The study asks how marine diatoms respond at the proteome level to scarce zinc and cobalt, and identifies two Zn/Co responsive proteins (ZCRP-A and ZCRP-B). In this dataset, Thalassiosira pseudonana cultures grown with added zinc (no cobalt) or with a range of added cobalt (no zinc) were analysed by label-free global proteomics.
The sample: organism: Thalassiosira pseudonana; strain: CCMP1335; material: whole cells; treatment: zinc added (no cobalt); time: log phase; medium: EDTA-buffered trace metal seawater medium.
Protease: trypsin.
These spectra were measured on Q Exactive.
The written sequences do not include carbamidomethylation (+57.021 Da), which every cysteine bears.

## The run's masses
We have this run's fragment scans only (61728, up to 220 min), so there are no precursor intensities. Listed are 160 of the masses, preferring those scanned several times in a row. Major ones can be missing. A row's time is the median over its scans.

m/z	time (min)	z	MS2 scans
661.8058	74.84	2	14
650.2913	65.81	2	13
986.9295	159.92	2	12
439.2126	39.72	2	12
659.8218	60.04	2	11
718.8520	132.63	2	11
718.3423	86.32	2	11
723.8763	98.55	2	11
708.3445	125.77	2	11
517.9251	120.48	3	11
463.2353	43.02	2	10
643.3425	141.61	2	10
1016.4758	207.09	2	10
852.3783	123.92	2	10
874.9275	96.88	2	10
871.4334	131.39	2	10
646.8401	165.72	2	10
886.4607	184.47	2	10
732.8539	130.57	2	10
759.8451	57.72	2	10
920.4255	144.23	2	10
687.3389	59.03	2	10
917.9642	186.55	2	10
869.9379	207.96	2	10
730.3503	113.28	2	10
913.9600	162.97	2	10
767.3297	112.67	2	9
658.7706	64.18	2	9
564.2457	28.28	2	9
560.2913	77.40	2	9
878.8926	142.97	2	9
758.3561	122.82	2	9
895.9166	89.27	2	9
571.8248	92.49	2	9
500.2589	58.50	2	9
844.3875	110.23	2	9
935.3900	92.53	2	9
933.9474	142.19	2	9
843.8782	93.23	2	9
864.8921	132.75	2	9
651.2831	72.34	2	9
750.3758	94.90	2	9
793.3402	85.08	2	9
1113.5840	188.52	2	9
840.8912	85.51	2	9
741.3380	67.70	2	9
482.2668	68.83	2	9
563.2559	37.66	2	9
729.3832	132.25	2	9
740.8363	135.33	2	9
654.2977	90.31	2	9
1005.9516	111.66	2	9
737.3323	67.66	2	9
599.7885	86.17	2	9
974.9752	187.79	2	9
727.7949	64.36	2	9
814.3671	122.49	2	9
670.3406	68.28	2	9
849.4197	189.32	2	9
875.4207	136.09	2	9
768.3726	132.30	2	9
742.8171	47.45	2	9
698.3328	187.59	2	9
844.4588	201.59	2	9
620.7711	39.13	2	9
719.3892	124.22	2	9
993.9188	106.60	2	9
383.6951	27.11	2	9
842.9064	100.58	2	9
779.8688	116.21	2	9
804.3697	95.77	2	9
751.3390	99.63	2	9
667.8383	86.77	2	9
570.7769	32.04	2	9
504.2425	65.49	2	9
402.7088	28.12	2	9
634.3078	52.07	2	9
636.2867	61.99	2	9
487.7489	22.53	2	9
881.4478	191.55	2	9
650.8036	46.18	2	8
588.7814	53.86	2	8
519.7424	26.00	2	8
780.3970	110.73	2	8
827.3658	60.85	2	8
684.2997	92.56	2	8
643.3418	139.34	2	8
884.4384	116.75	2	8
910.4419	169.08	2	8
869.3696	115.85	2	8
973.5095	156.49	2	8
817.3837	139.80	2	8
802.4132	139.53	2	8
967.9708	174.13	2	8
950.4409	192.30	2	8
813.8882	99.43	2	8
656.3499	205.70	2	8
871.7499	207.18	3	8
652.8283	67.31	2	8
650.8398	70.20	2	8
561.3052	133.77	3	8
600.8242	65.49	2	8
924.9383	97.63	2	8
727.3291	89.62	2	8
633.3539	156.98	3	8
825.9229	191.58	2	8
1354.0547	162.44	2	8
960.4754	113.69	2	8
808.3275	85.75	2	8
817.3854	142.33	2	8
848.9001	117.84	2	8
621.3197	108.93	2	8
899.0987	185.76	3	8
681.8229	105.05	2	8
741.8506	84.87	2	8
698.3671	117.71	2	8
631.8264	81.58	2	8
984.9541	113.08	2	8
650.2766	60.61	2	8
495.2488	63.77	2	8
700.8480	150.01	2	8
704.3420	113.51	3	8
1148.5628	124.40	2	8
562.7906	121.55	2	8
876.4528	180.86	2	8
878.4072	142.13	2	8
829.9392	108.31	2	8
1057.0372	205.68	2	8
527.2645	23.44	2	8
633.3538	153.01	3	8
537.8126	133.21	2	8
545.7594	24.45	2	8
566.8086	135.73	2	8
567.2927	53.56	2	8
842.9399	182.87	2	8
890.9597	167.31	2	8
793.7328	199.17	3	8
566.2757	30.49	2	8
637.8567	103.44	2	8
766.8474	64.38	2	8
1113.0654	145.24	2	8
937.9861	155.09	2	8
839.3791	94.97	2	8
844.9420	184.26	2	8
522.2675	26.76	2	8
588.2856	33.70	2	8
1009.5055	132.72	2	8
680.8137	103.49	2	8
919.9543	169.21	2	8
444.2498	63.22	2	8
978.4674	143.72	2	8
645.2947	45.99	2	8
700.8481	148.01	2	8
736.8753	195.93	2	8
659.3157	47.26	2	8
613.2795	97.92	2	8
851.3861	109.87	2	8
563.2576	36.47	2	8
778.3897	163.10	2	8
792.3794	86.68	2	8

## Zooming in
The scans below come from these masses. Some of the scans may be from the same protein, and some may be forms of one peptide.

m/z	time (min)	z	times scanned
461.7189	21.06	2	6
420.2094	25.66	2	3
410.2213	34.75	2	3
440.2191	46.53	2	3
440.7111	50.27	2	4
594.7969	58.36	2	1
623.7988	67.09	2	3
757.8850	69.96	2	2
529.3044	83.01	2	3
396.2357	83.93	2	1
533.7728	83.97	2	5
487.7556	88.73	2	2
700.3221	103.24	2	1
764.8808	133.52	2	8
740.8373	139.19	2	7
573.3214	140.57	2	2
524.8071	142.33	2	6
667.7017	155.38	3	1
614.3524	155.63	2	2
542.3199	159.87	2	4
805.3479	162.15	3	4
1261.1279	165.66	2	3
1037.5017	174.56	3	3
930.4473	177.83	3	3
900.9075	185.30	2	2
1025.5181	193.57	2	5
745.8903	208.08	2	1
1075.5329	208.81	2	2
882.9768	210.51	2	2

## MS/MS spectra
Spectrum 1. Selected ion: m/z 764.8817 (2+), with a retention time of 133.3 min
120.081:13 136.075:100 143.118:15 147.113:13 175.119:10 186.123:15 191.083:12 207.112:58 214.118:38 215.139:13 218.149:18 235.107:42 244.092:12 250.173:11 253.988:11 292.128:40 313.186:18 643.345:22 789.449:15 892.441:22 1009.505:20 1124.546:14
Interpretation: YAGLDGYTIEEVAK
Conf.: very high, 99%
From: Enoyl-reductase [NADH] (EAR1, B8BXA1, Thalassiosira pseudonana)
Annotation: 136.075 imm(Y); 147.113 y1+; 207.112 a2+; 215.139 TI internal; 218.149 y2+; 235.107 b2+; 292.128 b3+; 1009.505 y9+; 1124.546 y10+

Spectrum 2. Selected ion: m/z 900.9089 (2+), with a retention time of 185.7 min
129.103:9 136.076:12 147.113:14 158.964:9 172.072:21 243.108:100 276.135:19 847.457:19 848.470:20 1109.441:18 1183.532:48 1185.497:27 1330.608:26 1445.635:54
Interpretation: NGAIDFGWDTFSDEVK
Conf.: high, 90%
From: Fucoxanthin chlorophyll a/c protein 4 (Lhcf4, B8CFG5, Thalassiosira pseudonana)
Annotation: 129.103 y1-H2O+; 147.113 y1+; 172.072 b2+; 243.108 b3+; 1183.532 y10+; 1330.608 y11+; 1445.635 y12+

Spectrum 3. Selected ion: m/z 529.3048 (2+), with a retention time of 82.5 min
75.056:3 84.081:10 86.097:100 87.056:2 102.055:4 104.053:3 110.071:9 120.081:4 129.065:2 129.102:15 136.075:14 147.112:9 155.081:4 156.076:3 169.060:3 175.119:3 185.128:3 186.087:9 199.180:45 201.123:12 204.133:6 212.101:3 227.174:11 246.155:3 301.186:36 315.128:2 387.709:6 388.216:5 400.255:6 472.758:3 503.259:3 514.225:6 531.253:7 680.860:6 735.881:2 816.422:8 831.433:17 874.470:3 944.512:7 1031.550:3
Interpretation: ILGPNYVPGK
Conf.: very high, 99%
From: Translation factor tu domain 2 (THAPSDRAFT_269148, B8C469, Thalassiosira pseudonana)
Annotation: 84.081 imm(K-NH3); 86.097 imm(L/I); 87.056 imm(N); 129.102 y1-H2O+; 136.075 imm(Y); 147.112 y1+; 155.081 GP internal; 199.180 a2+; 204.133 y2+; 212.101 PN internal; 227.174 b2+; 301.186 y3+; 387.709 y7++; 400.255 y4+; 472.758 y9++; 831.433 y8+; 944.512 y9+

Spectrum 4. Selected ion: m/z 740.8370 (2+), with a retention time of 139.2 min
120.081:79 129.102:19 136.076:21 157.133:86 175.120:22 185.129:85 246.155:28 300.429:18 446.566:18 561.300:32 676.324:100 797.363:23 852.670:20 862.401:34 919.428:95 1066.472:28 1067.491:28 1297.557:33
Interpretation: LADDFGWDVSEAR
Conf.: very high, 99%
From: Translation factor tu domain 2 (THAPSDRAFT_269148, B8C469, Thalassiosira pseudonana)
Annotation: 120.081 imm(F); 157.133 a2+; 175.120 y1+; 185.129 b2+; 246.155 y2+; 561.300 y5+; 676.324 y6+; 862.401 y7+; 919.428 y8+

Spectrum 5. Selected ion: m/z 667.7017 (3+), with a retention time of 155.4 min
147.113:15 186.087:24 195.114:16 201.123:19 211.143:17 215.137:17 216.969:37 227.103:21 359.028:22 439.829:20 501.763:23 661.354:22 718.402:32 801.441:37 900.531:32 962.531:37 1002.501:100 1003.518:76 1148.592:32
Interpretation: YKEGIPLVVPEINAETTK
Conf.: low, 60%
From: aspartate-semialdehyde dehydrogenase (ASDH, B8BYC9, Thalassiosira pseudonana), if the peptide is right
Annotation: 147.113 y1+; 186.087 NA internal; 211.143 IP internal; 227.103 PE internal; 501.763 y9++; 718.402 b13-NH3++; 801.441 b7+; 900.531 b8+; 1002.501 y9+

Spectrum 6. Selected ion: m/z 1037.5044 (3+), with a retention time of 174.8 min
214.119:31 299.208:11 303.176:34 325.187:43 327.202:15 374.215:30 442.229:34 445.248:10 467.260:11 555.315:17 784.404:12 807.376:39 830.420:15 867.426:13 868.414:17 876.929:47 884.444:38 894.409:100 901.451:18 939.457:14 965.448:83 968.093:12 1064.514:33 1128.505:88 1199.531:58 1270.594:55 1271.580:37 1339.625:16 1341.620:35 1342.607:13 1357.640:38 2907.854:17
Interpretation: unknown

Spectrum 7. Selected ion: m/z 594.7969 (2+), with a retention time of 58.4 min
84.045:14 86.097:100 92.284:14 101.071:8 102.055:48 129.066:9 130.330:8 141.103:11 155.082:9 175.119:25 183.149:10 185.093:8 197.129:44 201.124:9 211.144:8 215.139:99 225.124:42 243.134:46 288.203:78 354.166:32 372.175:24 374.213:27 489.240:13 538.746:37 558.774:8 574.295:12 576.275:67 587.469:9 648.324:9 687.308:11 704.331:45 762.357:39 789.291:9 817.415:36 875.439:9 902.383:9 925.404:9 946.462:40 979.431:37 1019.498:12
Interpretation: unknown

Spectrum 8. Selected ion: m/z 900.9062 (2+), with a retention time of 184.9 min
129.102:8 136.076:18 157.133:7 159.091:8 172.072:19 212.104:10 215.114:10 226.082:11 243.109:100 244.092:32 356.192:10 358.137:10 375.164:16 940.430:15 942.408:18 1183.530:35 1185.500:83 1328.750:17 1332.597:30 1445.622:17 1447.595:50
Same precursor as scan 2. The peaks in common include scan 2's b2+, b3+, y10+ and y12+.
Interpretation: NGAIDFGWDTFSDEVK
Conf.: high, 90%
From: Fucoxanthin chlorophyll a/c protein 4 (Lhcf4, B8CFG5, Thalassiosira pseudonana)
Annotation: 129.102 y1-H2O+; 159.091 imm(W); 172.072 b2+; 215.114 a3+; 226.082 b3-NH3+; 243.109 b3+; 356.192 b4+; 940.430 y8+; 1183.530 y10+; 1445.622 y12+

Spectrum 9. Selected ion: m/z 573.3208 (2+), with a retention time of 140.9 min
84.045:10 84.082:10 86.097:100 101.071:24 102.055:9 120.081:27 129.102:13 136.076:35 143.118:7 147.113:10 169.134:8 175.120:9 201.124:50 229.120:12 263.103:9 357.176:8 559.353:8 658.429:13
Interpretation: DLQMVTIGIR
Conf.: very high, 99%
From: Prohibitin (THAPSDRAFT_17349, B8BS69, Thalassiosira pseudonana)
Annotation: 84.045 imm(Q-NH3); 86.097 imm(L/I); 101.071 imm(Q); 175.120 y1+; 201.124 a2+; 229.120 b2+; 357.176 b3+; 559.353 y5+; 658.429 y6+

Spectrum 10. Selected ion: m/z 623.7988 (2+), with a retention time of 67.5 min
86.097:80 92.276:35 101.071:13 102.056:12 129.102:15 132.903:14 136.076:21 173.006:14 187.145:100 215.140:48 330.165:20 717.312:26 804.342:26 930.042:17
Interpretation: TIDISPTDDNR
Conf.: high, 90%
From: RL28, ribosomal protein 28 60S large ribosomal subunit (RL28, B8BS56, Thalassiosira pseudonana)
Annotation: 86.097 imm(L/I); 187.145 a2+; 215.140 b2+; 330.165 b3+; 717.312 y6+; 804.342 y7+

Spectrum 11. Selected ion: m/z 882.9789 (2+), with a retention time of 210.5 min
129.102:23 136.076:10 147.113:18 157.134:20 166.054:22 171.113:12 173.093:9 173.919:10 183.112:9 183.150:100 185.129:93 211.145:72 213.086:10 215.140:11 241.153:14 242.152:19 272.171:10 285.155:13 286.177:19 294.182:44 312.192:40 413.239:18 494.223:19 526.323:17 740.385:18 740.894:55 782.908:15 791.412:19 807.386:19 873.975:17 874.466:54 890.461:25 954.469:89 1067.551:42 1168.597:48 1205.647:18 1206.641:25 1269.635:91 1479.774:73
Interpretation: IATPITTLFEAIM[Oxidation]AEK
Conf.: very high, 99%
From: Translation factor tu domain 2 (THAPSDRAFT_269148, B8C469, Thalassiosira pseudonana)
Annotation: 129.102 y1-H2O+; 147.113 y1+; 157.134 a2+; 173.093 AT internal; 183.150 PI-CO internal; 185.129 b2+; 211.145 PI internal; 215.140 IT internal; 286.177 b3+; 294.182 TPI-H2O internal; 312.192 TPI internal; 413.239 TPIT internal; 494.223 y4+; 526.323 PITTL internal; 740.385 y13++; 807.386 y7+; 873.975 precursor-H2O++; 874.466 precursor-NH3++; 890.461 y8-CH4SO+; 954.469 y8+; 1067.551 y9+; 1168.597 y10+; 1205.647 y11-CH4SO+; 1206.641 y11-CH4SO+ iso1; 1269.635 y11+; 1479.774 y13+

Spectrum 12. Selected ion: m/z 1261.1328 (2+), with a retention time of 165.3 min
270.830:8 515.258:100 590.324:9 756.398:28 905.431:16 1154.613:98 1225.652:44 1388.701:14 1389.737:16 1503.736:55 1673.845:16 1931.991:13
Interpretation: IVFTEEEGIDYAPTTVQLPGGER
Conf.: high, 90%
From: Oxygen-evolving enhancer protein 1 (PsbO, B8C4I5, Thalassiosira pseudonana)
Annotation: 515.258 y5+; 590.324 b5+; 756.398 y7+; 905.431 b8+; 1154.613 y11+; 1225.652 y12+; 1388.701 y13+; 1503.736 y14+; 1673.845 y16+

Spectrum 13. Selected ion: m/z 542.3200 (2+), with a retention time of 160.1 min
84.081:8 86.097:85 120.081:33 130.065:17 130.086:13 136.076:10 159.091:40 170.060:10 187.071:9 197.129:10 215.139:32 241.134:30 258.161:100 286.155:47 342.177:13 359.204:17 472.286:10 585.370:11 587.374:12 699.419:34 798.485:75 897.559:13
Interpretation: WVVNLLPSR
Conf.: very high, 99%
From: RS15A, ribosomal protein 15 40S small ribosomal subunit (RS15A, B8C8U6, Thalassiosira pseudonana)
Annotation: 86.097 imm(L/I); 159.091 imm(W); 258.161 a2+; 286.155 b2+; 342.177 y3-NH3+; 359.204 y3+; 472.286 y4+; 585.370 y5+; 699.419 y6+; 798.485 y7+; 897.559 y8+

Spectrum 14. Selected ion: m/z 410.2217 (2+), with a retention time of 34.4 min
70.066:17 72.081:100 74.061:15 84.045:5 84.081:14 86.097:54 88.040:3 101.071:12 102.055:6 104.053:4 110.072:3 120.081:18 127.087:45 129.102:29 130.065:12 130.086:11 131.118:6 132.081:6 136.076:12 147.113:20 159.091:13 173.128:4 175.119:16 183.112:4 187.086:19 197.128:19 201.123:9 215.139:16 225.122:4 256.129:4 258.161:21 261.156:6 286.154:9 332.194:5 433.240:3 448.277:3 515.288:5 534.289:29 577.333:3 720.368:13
Interpretation: VWTTANK
Conf.: very high, 99%
From: Translation factor tu domain 2 (THAPSDRAFT_269148, B8C469, Thalassiosira pseudonana)
Annotation: 72.081 imm(V); 74.061 imm(T); 84.081 imm(K-NH3); 129.102 y1-H2O+; 130.086 y1-NH3+; 147.113 y1+; 159.091 imm(W); 258.161 a2+; 261.156 y2+; 286.154 b2+; 332.194 y3+; 433.240 y4+; 534.289 y5+; 720.368 y6+

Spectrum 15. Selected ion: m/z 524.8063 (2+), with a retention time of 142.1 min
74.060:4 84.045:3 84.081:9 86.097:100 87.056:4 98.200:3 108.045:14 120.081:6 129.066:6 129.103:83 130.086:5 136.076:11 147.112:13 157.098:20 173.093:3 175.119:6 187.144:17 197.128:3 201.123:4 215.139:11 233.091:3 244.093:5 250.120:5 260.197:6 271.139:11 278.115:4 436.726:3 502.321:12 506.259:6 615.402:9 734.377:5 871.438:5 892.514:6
Interpretation: GVNYLLEIK
Conf.: very high, 99%
From: Translation factor tu domain 2 (THAPSDRAFT_269148, B8C469, Thalassiosira pseudonana)
Annotation: 84.045 imm(E-H2O); 84.081 imm(K-NH3); 86.097 imm(L/I); 87.056 imm(N); 129.103 a2+; 130.086 y1-NH3+; 136.076 imm(Y); 147.112 y1+; 157.098 b2+; 250.120 NY-CO internal; 260.197 y2+; 271.139 b3+; 278.115 NY internal; 502.321 y4+; 615.402 y5+; 892.514 y7+

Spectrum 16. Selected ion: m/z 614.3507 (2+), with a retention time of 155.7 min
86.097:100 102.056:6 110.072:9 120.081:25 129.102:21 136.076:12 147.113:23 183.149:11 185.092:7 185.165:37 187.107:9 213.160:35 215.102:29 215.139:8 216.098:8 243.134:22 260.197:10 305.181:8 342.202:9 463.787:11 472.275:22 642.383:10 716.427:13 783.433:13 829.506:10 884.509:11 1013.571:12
Interpretation: none found

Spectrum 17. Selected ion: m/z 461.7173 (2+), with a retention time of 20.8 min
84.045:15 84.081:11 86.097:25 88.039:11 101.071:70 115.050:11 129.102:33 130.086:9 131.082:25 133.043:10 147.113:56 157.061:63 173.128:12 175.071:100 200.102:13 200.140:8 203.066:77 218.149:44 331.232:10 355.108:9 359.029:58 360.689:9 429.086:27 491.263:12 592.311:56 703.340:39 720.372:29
Interpretation: SDQTCLAK
Conf.: very high, 99%
From: Translation factor tu domain 2 (THAPSDRAFT_269148, B8C469, Thalassiosira pseudonana)
Annotation: 84.045 imm(Q-NH3); 84.081 imm(K-NH3); 86.097 imm(L/I); 88.039 imm(D); 101.071 imm(Q); 129.102 y1-H2O+; 130.086 y1-NH3+; 133.043 imm(C(cam)); 147.113 y1+; 175.071 a2+; 200.140 y2-H2O+; 203.066 b2+; 218.149 y2+; 331.232 y3+; 360.689 y6++; 491.263 y4+; 592.311 y5+; 703.340 y6-NH3+; 720.372 y6+

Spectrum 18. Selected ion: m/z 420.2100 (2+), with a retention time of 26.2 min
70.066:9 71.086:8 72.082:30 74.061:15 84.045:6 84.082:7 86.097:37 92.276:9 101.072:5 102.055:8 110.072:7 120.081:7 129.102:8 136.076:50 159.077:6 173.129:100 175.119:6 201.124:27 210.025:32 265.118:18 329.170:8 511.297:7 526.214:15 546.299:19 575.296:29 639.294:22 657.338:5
Interpretation: TVIM[Oxidation]M[Oxidation]GR
Conf.: high, 95%
From: Translation factor tu domain 2 (THAPSDRAFT_269148, B8C469, Thalassiosira pseudonana)
Annotation: 72.082 imm(V); 74.061 a1+; 86.097 imm(L/I); 173.129 a2+; 175.119 y1+; 201.124 b2+; 526.214 y4+; 575.296 y5-CH4SO+; 639.294 y5+

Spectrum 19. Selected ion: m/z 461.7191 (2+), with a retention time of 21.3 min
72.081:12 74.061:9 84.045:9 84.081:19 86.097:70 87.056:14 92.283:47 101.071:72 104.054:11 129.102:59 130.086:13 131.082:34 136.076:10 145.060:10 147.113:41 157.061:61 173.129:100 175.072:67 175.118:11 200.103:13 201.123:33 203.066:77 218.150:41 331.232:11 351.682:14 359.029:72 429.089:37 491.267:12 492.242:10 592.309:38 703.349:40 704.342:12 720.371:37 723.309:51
Same precursor as scan 17 and at about the same time. Recurring here: that scan's b2+, y1+, y2+, y3+, y4+, y5+ and y6+.
Interpretation: SDQTCLAK
Conf.: very high, 99%
From: Translation factor tu domain 2 (THAPSDRAFT_269148, B8C469, Thalassiosira pseudonana)
Annotation: 74.061 imm(T); 84.045 imm(Q-NH3); 84.081 imm(K-NH3); 86.097 imm(L/I); 101.071 imm(Q); 129.102 y1-H2O+; 130.086 y1-NH3+; 147.113 y1+; 175.072 a2+; 201.123 y2-NH3+; 203.066 b2+; 218.150 y2+; 331.232 y3+; 351.682 y6-H2O++; 491.267 y4+; 592.309 y5+; 703.349 y6-NH3+; 720.371 y6+

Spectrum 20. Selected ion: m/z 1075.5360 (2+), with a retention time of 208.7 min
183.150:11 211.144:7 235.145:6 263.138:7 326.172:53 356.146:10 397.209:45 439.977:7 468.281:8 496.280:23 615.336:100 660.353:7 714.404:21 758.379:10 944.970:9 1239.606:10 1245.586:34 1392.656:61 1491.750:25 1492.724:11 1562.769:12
Interpretation: VYPLDAVFDTAEDVPEEIK
Conf.: high, 90%
From: Enoyl-reductase [NADH] (EAR1, B8BXA1, Thalassiosira pseudonana)
Annotation: 183.150 PL-CO internal; 211.144 PL internal; 235.145 a2+; 263.138 b2+; 326.172 PLD internal; 356.146 PEE internal; 397.209 PLDA internal; 496.280 PLDAV internal; 615.336 y5+; 714.404 y6+; 1245.586 y11+; 1392.656 y12+; 1562.769 y14+

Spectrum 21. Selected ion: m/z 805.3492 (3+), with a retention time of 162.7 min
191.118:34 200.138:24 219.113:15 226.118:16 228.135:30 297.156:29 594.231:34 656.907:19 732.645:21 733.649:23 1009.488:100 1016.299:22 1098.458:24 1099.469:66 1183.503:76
Interpretation: AFPQCSFDHWEPMGGSVYGGGK
Conf.: low, 60%
From: Translation factor tu domain 2 (THAPSDRAFT_269148, B8C469, Thalassiosira pseudonana), if the peptide is right
Annotation: 191.118 a2+; 219.113 b2+; 732.645 y20+++; 1009.488 y11+; 1098.458 y20++

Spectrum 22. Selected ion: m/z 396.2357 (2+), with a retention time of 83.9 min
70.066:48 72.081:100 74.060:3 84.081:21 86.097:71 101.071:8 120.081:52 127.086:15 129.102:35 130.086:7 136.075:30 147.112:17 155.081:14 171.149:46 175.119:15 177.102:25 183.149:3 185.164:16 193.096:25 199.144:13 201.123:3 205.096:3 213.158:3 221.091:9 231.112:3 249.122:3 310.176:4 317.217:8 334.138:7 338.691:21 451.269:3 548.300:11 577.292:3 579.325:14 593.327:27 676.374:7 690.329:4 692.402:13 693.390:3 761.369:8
Interpretation: VVFEGLK
Conf.: moderate, 65%
From: Ribulose bisphosphate carboxylase large chain (A0A5Q5ADK7, Pseudo-nitzschia delicatissima), if the peptide is right
Annotation: 72.081 imm(V); 84.081 imm(K-NH3); 86.097 imm(L/I); 120.081 imm(F); 129.102 y1-H2O+; 130.086 y1-NH3+; 147.112 y1+; 171.149 a2+; 199.144 b2+; 317.217 y3+; 334.138 FEG internal; 593.327 y5+; 692.402 y6+

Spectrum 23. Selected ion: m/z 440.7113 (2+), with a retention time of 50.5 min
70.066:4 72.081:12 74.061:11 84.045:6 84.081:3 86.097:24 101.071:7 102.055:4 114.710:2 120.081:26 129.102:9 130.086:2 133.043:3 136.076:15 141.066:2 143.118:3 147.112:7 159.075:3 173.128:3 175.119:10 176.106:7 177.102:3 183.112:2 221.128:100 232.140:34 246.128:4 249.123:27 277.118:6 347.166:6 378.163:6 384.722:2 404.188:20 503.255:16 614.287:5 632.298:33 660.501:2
Interpretation: TFEVGN[Deamidated]GR
Conf.: very high, 99%
From: Oxygen-evolving enhancer protein 1 (PsbO, B8C4I5, Thalassiosira pseudonana)
Annotation: 72.081 imm(V); 74.061 a1+; 84.045 imm(E-H2O); 102.055 imm(E); 120.081 imm(F); 175.119 y1+; 221.128 a2+; 232.140 y2+; 249.123 b2+; 277.118 FE internal; 347.166 y3+; 378.163 b3+; 404.188 y4+; 503.255 y5+; 614.287 y6-H2O+; 632.298 y6+

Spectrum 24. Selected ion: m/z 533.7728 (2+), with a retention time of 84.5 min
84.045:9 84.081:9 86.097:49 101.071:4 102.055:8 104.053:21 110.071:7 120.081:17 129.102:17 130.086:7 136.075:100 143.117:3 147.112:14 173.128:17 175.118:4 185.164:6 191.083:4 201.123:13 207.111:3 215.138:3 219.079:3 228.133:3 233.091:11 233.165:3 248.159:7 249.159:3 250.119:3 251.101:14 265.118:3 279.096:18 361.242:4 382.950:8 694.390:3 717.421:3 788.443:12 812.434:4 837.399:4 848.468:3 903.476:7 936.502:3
Interpretation: YDANELLTK
Conf.: very high, 99%
From: Prohibitin (THAPSDRAFT_17349, B8BS69, Thalassiosira pseudonana)
Annotation: 84.045 imm(E-H2O); 84.081 imm(K-NH3); 86.097 imm(L/I); 102.055 imm(E); 129.102 y1-H2O+; 130.086 y1-NH3+; 136.075 imm(Y); 147.112 y1+; 215.138 LT internal; 248.159 y2+; 251.101 a2+; 279.096 b2+; 361.242 y3+; 788.443 y7+; 903.476 y8+

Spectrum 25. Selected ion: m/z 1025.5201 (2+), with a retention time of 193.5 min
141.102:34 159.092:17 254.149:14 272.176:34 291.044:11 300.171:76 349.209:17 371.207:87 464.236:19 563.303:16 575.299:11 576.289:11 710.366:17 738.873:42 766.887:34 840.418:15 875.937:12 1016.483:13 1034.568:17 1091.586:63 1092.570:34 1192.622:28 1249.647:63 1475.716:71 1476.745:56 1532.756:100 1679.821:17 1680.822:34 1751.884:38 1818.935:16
Interpretation: IWAFGPEGTGPNLFVDTTK
Conf.: very high, 99%
From: Translation factor tu domain 2 (THAPSDRAFT_269148, B8C469, Thalassiosira pseudonana)
Annotation: 159.092 imm(W); 272.176 a2+; 300.171 b2+; 349.209 y3+; 371.207 b3+; 464.236 y4+; 563.303 y5+; 575.299 b5+; 710.366 y6+; 766.887 y15++; 840.418 y16++; 875.937 y17++; 1016.483 b10+; 1034.568 y9+; 1091.586 y10+; 1192.622 y11+; 1249.647 y12+; 1532.756 y15+; 1679.821 y16+

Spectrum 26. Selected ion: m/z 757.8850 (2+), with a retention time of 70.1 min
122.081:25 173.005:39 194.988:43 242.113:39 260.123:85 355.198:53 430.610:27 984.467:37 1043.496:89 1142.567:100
Interpretation: TGTIVTEEDAHTIK
Conf.: low, 60%
From: Translation factor tu domain 2 (THAPSDRAFT_269148, B8C469, Thalassiosira pseudonana), if the peptide is right
Annotation: 242.113 b3-H2O+; 260.123 b3+; 355.198 b4-H2O+; 1043.496 y9+; 1142.567 y10+

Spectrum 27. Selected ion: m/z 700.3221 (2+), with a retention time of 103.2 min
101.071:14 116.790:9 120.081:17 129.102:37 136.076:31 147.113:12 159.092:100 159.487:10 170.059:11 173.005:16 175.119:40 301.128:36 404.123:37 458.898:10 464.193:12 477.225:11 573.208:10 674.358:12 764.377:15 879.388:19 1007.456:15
Interpretation: no reliable match

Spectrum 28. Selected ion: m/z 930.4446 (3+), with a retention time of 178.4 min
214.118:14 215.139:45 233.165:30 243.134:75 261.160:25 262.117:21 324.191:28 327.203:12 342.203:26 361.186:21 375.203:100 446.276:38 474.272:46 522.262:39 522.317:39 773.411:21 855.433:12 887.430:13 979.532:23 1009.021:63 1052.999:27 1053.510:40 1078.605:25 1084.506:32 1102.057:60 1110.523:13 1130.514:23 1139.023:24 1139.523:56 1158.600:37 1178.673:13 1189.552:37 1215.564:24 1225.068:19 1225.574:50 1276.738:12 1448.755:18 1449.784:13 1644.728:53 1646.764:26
Interpretation: ELVATGNGGAFKPGFQMGGDFSVPSYR
Conf.: high, 90%
From: Oxygen-evolving enhancer protein 1 (PsbO, B8C4I5, Thalassiosira pseudonana)
Annotation: 215.139 a2+; 243.134 b2+; 324.191 b3-H2O+; 342.203 b3+; 522.262 y4+; 855.433 y7+; 887.430 y26+++; 1052.999 y20++; 1084.506 y10+; 1644.728 y15+
Probable co-eluting peptide: IFNVIGEPVDEQGDVVVDQTLPIHR [z=3] - 261.160 b2+; 375.203 b3+; 474.272 b4+; 522.317 y4+; 979.532 y8+; 1078.605 y9+; 1276.738 y11+

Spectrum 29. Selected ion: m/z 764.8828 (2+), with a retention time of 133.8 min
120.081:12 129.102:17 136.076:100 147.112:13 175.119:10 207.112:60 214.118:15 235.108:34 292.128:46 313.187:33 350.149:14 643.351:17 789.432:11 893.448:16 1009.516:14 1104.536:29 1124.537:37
The same precursor as scan 1 and at about the same time. Recurring here: that scan's b2+, b3+, y1+, y9+ and y10+.
Interpretation: YAGLDGYTIEEVAK
Conf.: high, 90%
From: Enoyl-reductase [NADH] (EAR1, B8BXA1, Thalassiosira pseudonana)
Annotation: 129.102 y1-H2O+; 136.076 imm(Y); 147.112 y1+; 207.112 a2+; 235.108 b2+; 292.128 b3+; 789.432 y7+; 1009.516 y9+; 1124.537 y10+

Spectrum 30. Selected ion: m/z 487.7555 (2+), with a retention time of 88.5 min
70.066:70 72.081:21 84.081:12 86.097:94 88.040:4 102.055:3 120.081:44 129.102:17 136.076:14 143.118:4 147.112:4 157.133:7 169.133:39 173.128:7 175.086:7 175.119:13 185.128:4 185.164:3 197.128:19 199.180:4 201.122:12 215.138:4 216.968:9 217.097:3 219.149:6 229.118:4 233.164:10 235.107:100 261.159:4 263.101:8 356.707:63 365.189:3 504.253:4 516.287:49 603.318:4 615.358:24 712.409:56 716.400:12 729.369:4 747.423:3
Interpretation: DFPVNNLR
Conf.: high, 95%
From: aspartate-semialdehyde dehydrogenase (ASDH, B8BYC9, Thalassiosira pseudonana)
Annotation: 70.066 imm(P); 72.081 imm(V); 86.097 imm(L/I); 88.040 a1+; 120.081 imm(F); 169.133 PV-CO internal; 175.119 y1+; 197.128 PV internal; 235.107 a2+; 263.101 b2+; 356.707 y6++; 516.287 y4+; 615.358 y5+; 712.409 y6+

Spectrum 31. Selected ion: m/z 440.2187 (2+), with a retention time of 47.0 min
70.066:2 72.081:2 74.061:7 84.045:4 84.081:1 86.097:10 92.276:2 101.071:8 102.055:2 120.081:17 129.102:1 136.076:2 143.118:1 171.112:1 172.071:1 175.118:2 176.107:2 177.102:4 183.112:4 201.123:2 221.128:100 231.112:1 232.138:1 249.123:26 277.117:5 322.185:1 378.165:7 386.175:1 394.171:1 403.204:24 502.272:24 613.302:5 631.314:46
Against scan 23, the neutral mass is about 0.99 Da lighter. The peaks in common include that scan's b2+, b3+, y1+ and y2+. Moved by the same mass: scan 23's y4+ to 403.204, y5+ to 502.272, y6+ to 631.314.
Interpretation: TFEVGNGR
Conf.: very high, 99%
From: Oxygen-evolving enhancer protein 1 (PsbO, B8C4I5, Thalassiosira pseudonana)
Annotation: 72.081 imm(V); 74.061 a1+; 84.045 imm(E-H2O); 102.055 imm(E); 120.081 imm(F); 172.071 GN internal; 175.118 y1+; 221.128 a2+; 231.112 b2-H2O+; 232.138 y2+; 249.123 b2+; 277.117 FE internal; 378.165 b3+; 386.175 y4-NH3+; 403.204 y4+; 502.272 y5+; 613.302 y6-H2O+; 631.314 y6+

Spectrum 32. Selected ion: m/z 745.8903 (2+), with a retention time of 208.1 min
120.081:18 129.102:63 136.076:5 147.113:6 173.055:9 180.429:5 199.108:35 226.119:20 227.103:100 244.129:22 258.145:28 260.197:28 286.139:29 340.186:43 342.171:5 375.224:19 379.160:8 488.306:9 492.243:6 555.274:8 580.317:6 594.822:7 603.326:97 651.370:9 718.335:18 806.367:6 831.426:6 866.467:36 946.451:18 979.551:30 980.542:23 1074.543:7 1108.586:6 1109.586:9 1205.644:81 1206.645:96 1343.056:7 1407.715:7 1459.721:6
Interpretation: DGIPEISQYLDKL
Conf.: very high, 99%
From: Translation factor tu domain 2 (THAPSDRAFT_269148, B8C469, Thalassiosira pseudonana)
Annotation: 136.076 imm(Y); 173.055 b2+; 199.108 PE-CO internal; 227.103 PE internal; 244.129 DK internal; 258.145 a3+; 260.197 y2+; 286.139 b3+; 340.186 IPE internal; 375.224 y3+; 379.160 SQY internal; 488.306 y4+; 492.243 ISQY internal; 555.274 PEISQ internal; 603.326 y10++; 651.370 y5+; 866.467 y7+; 979.551 y8+; 1108.586 y9+; 1205.644 y10+; 1206.645 y10+ iso1

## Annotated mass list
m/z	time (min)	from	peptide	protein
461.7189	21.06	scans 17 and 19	SDQTCLAK	Translation factor tu domain 2 (B8C469)
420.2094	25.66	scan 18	TVIM[Oxidation]M[Oxidation]GR	Translation factor tu domain 2 (B8C469)
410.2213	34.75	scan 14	VWTTANK	Translation factor tu domain 2 (B8C469)
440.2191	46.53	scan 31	TFEVGNGR	PsbO
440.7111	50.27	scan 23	TFEVGN[Deamidated]GR	PsbO
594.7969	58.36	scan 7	unknown	-
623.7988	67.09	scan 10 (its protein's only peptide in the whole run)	TIDISPTDDNR	RL28 (rests on one peptide)
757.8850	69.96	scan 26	TGTIVTEEDAHTIK (uncertain)	Translation factor tu domain 2 (B8C469), if the peptide is right
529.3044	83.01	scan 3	ILGPNYVPGK	Translation factor tu domain 2 (B8C469)
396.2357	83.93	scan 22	VVFEGLK (uncertain)	Ribulose bisphosphate carboxylase large chain (A0A5Q5ADK7), if the peptide is right
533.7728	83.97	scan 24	YDANELLTK	Prohibitin (B8BS69)
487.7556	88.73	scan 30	DFPVNNLR	ASDH
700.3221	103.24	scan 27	unknown	-
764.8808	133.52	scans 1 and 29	YAGLDGYTIEEVAK	EAR1
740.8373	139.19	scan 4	LADDFGWDVSEAR	Translation factor tu domain 2 (B8C469)
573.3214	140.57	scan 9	DLQMVTIGIR	Prohibitin (B8BS69)
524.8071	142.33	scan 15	GVNYLLEIK	Translation factor tu domain 2 (B8C469)
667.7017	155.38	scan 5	YKEGIPLVVPEINAETTK (uncertain)	ASDH, if the peptide is right
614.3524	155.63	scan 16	unknown	-
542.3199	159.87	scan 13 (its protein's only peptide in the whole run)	WVVNLLPSR	RS15A (rests on one peptide)
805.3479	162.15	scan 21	AFPQCSFDHWEPMGGSVYGGGK (uncertain)	Translation factor tu domain 2 (B8C469), if the peptide is right
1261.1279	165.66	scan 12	IVFTEEEGIDYAPTTVQLPGGER	PsbO
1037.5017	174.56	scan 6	unknown	-
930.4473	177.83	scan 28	ELVATGNGGAFKPGFQMGGDFSVPSYR	PsbO
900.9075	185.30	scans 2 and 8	NGAIDFGWDTFSDEVK	Lhcf4
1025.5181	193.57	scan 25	IWAFGPEGTGPNLFVDTTK	Translation factor tu domain 2 (B8C469)
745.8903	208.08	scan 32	DGIPEISQYLDKL	Translation factor tu domain 2 (B8C469)
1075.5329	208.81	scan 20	VYPLDAVFDTAEDVPEEIK	EAR1
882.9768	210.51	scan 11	IATPITTLFEAIM[Oxidation]AEK	Translation factor tu domain 2 (B8C469)

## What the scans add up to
- Scans 1, 20 and 29: 2 peptides of Enoyl-reductase [NADH] (EAR1, B8BXA1, Thalassiosira pseudonana). These scans cover residues 78-96 and 101-114 of its 312 residues.
- Scans 3, 4, 11, 14, 15, 17, 18, 19, 25 and 32: 9 peptides of Translation factor tu domain 2 (THAPSDRAFT_269148, B8C469, Thalassiosira pseudonana). These scans cover residues 251-257, 269-284, 407-416, 428-434, 565-572, 613-625, 627-654 and 823-835 of its 835 residues. Scans 21 and 26 may belong here too.
- Scans 9 and 24: 2 peptides of Prohibitin (THAPSDRAFT_17349, B8BS69, Thalassiosira pseudonana). These scans cover residues 75-84 and 125-133 of its 258 residues.
- Scans 12, 23, 28 and 31: 3 peptides of Oxygen-evolving enhancer protein 1 (PsbO, B8C4I5, Thalassiosira pseudonana). These scans cover residues 151-173, 182-208 and 250-257 of its 305 residues.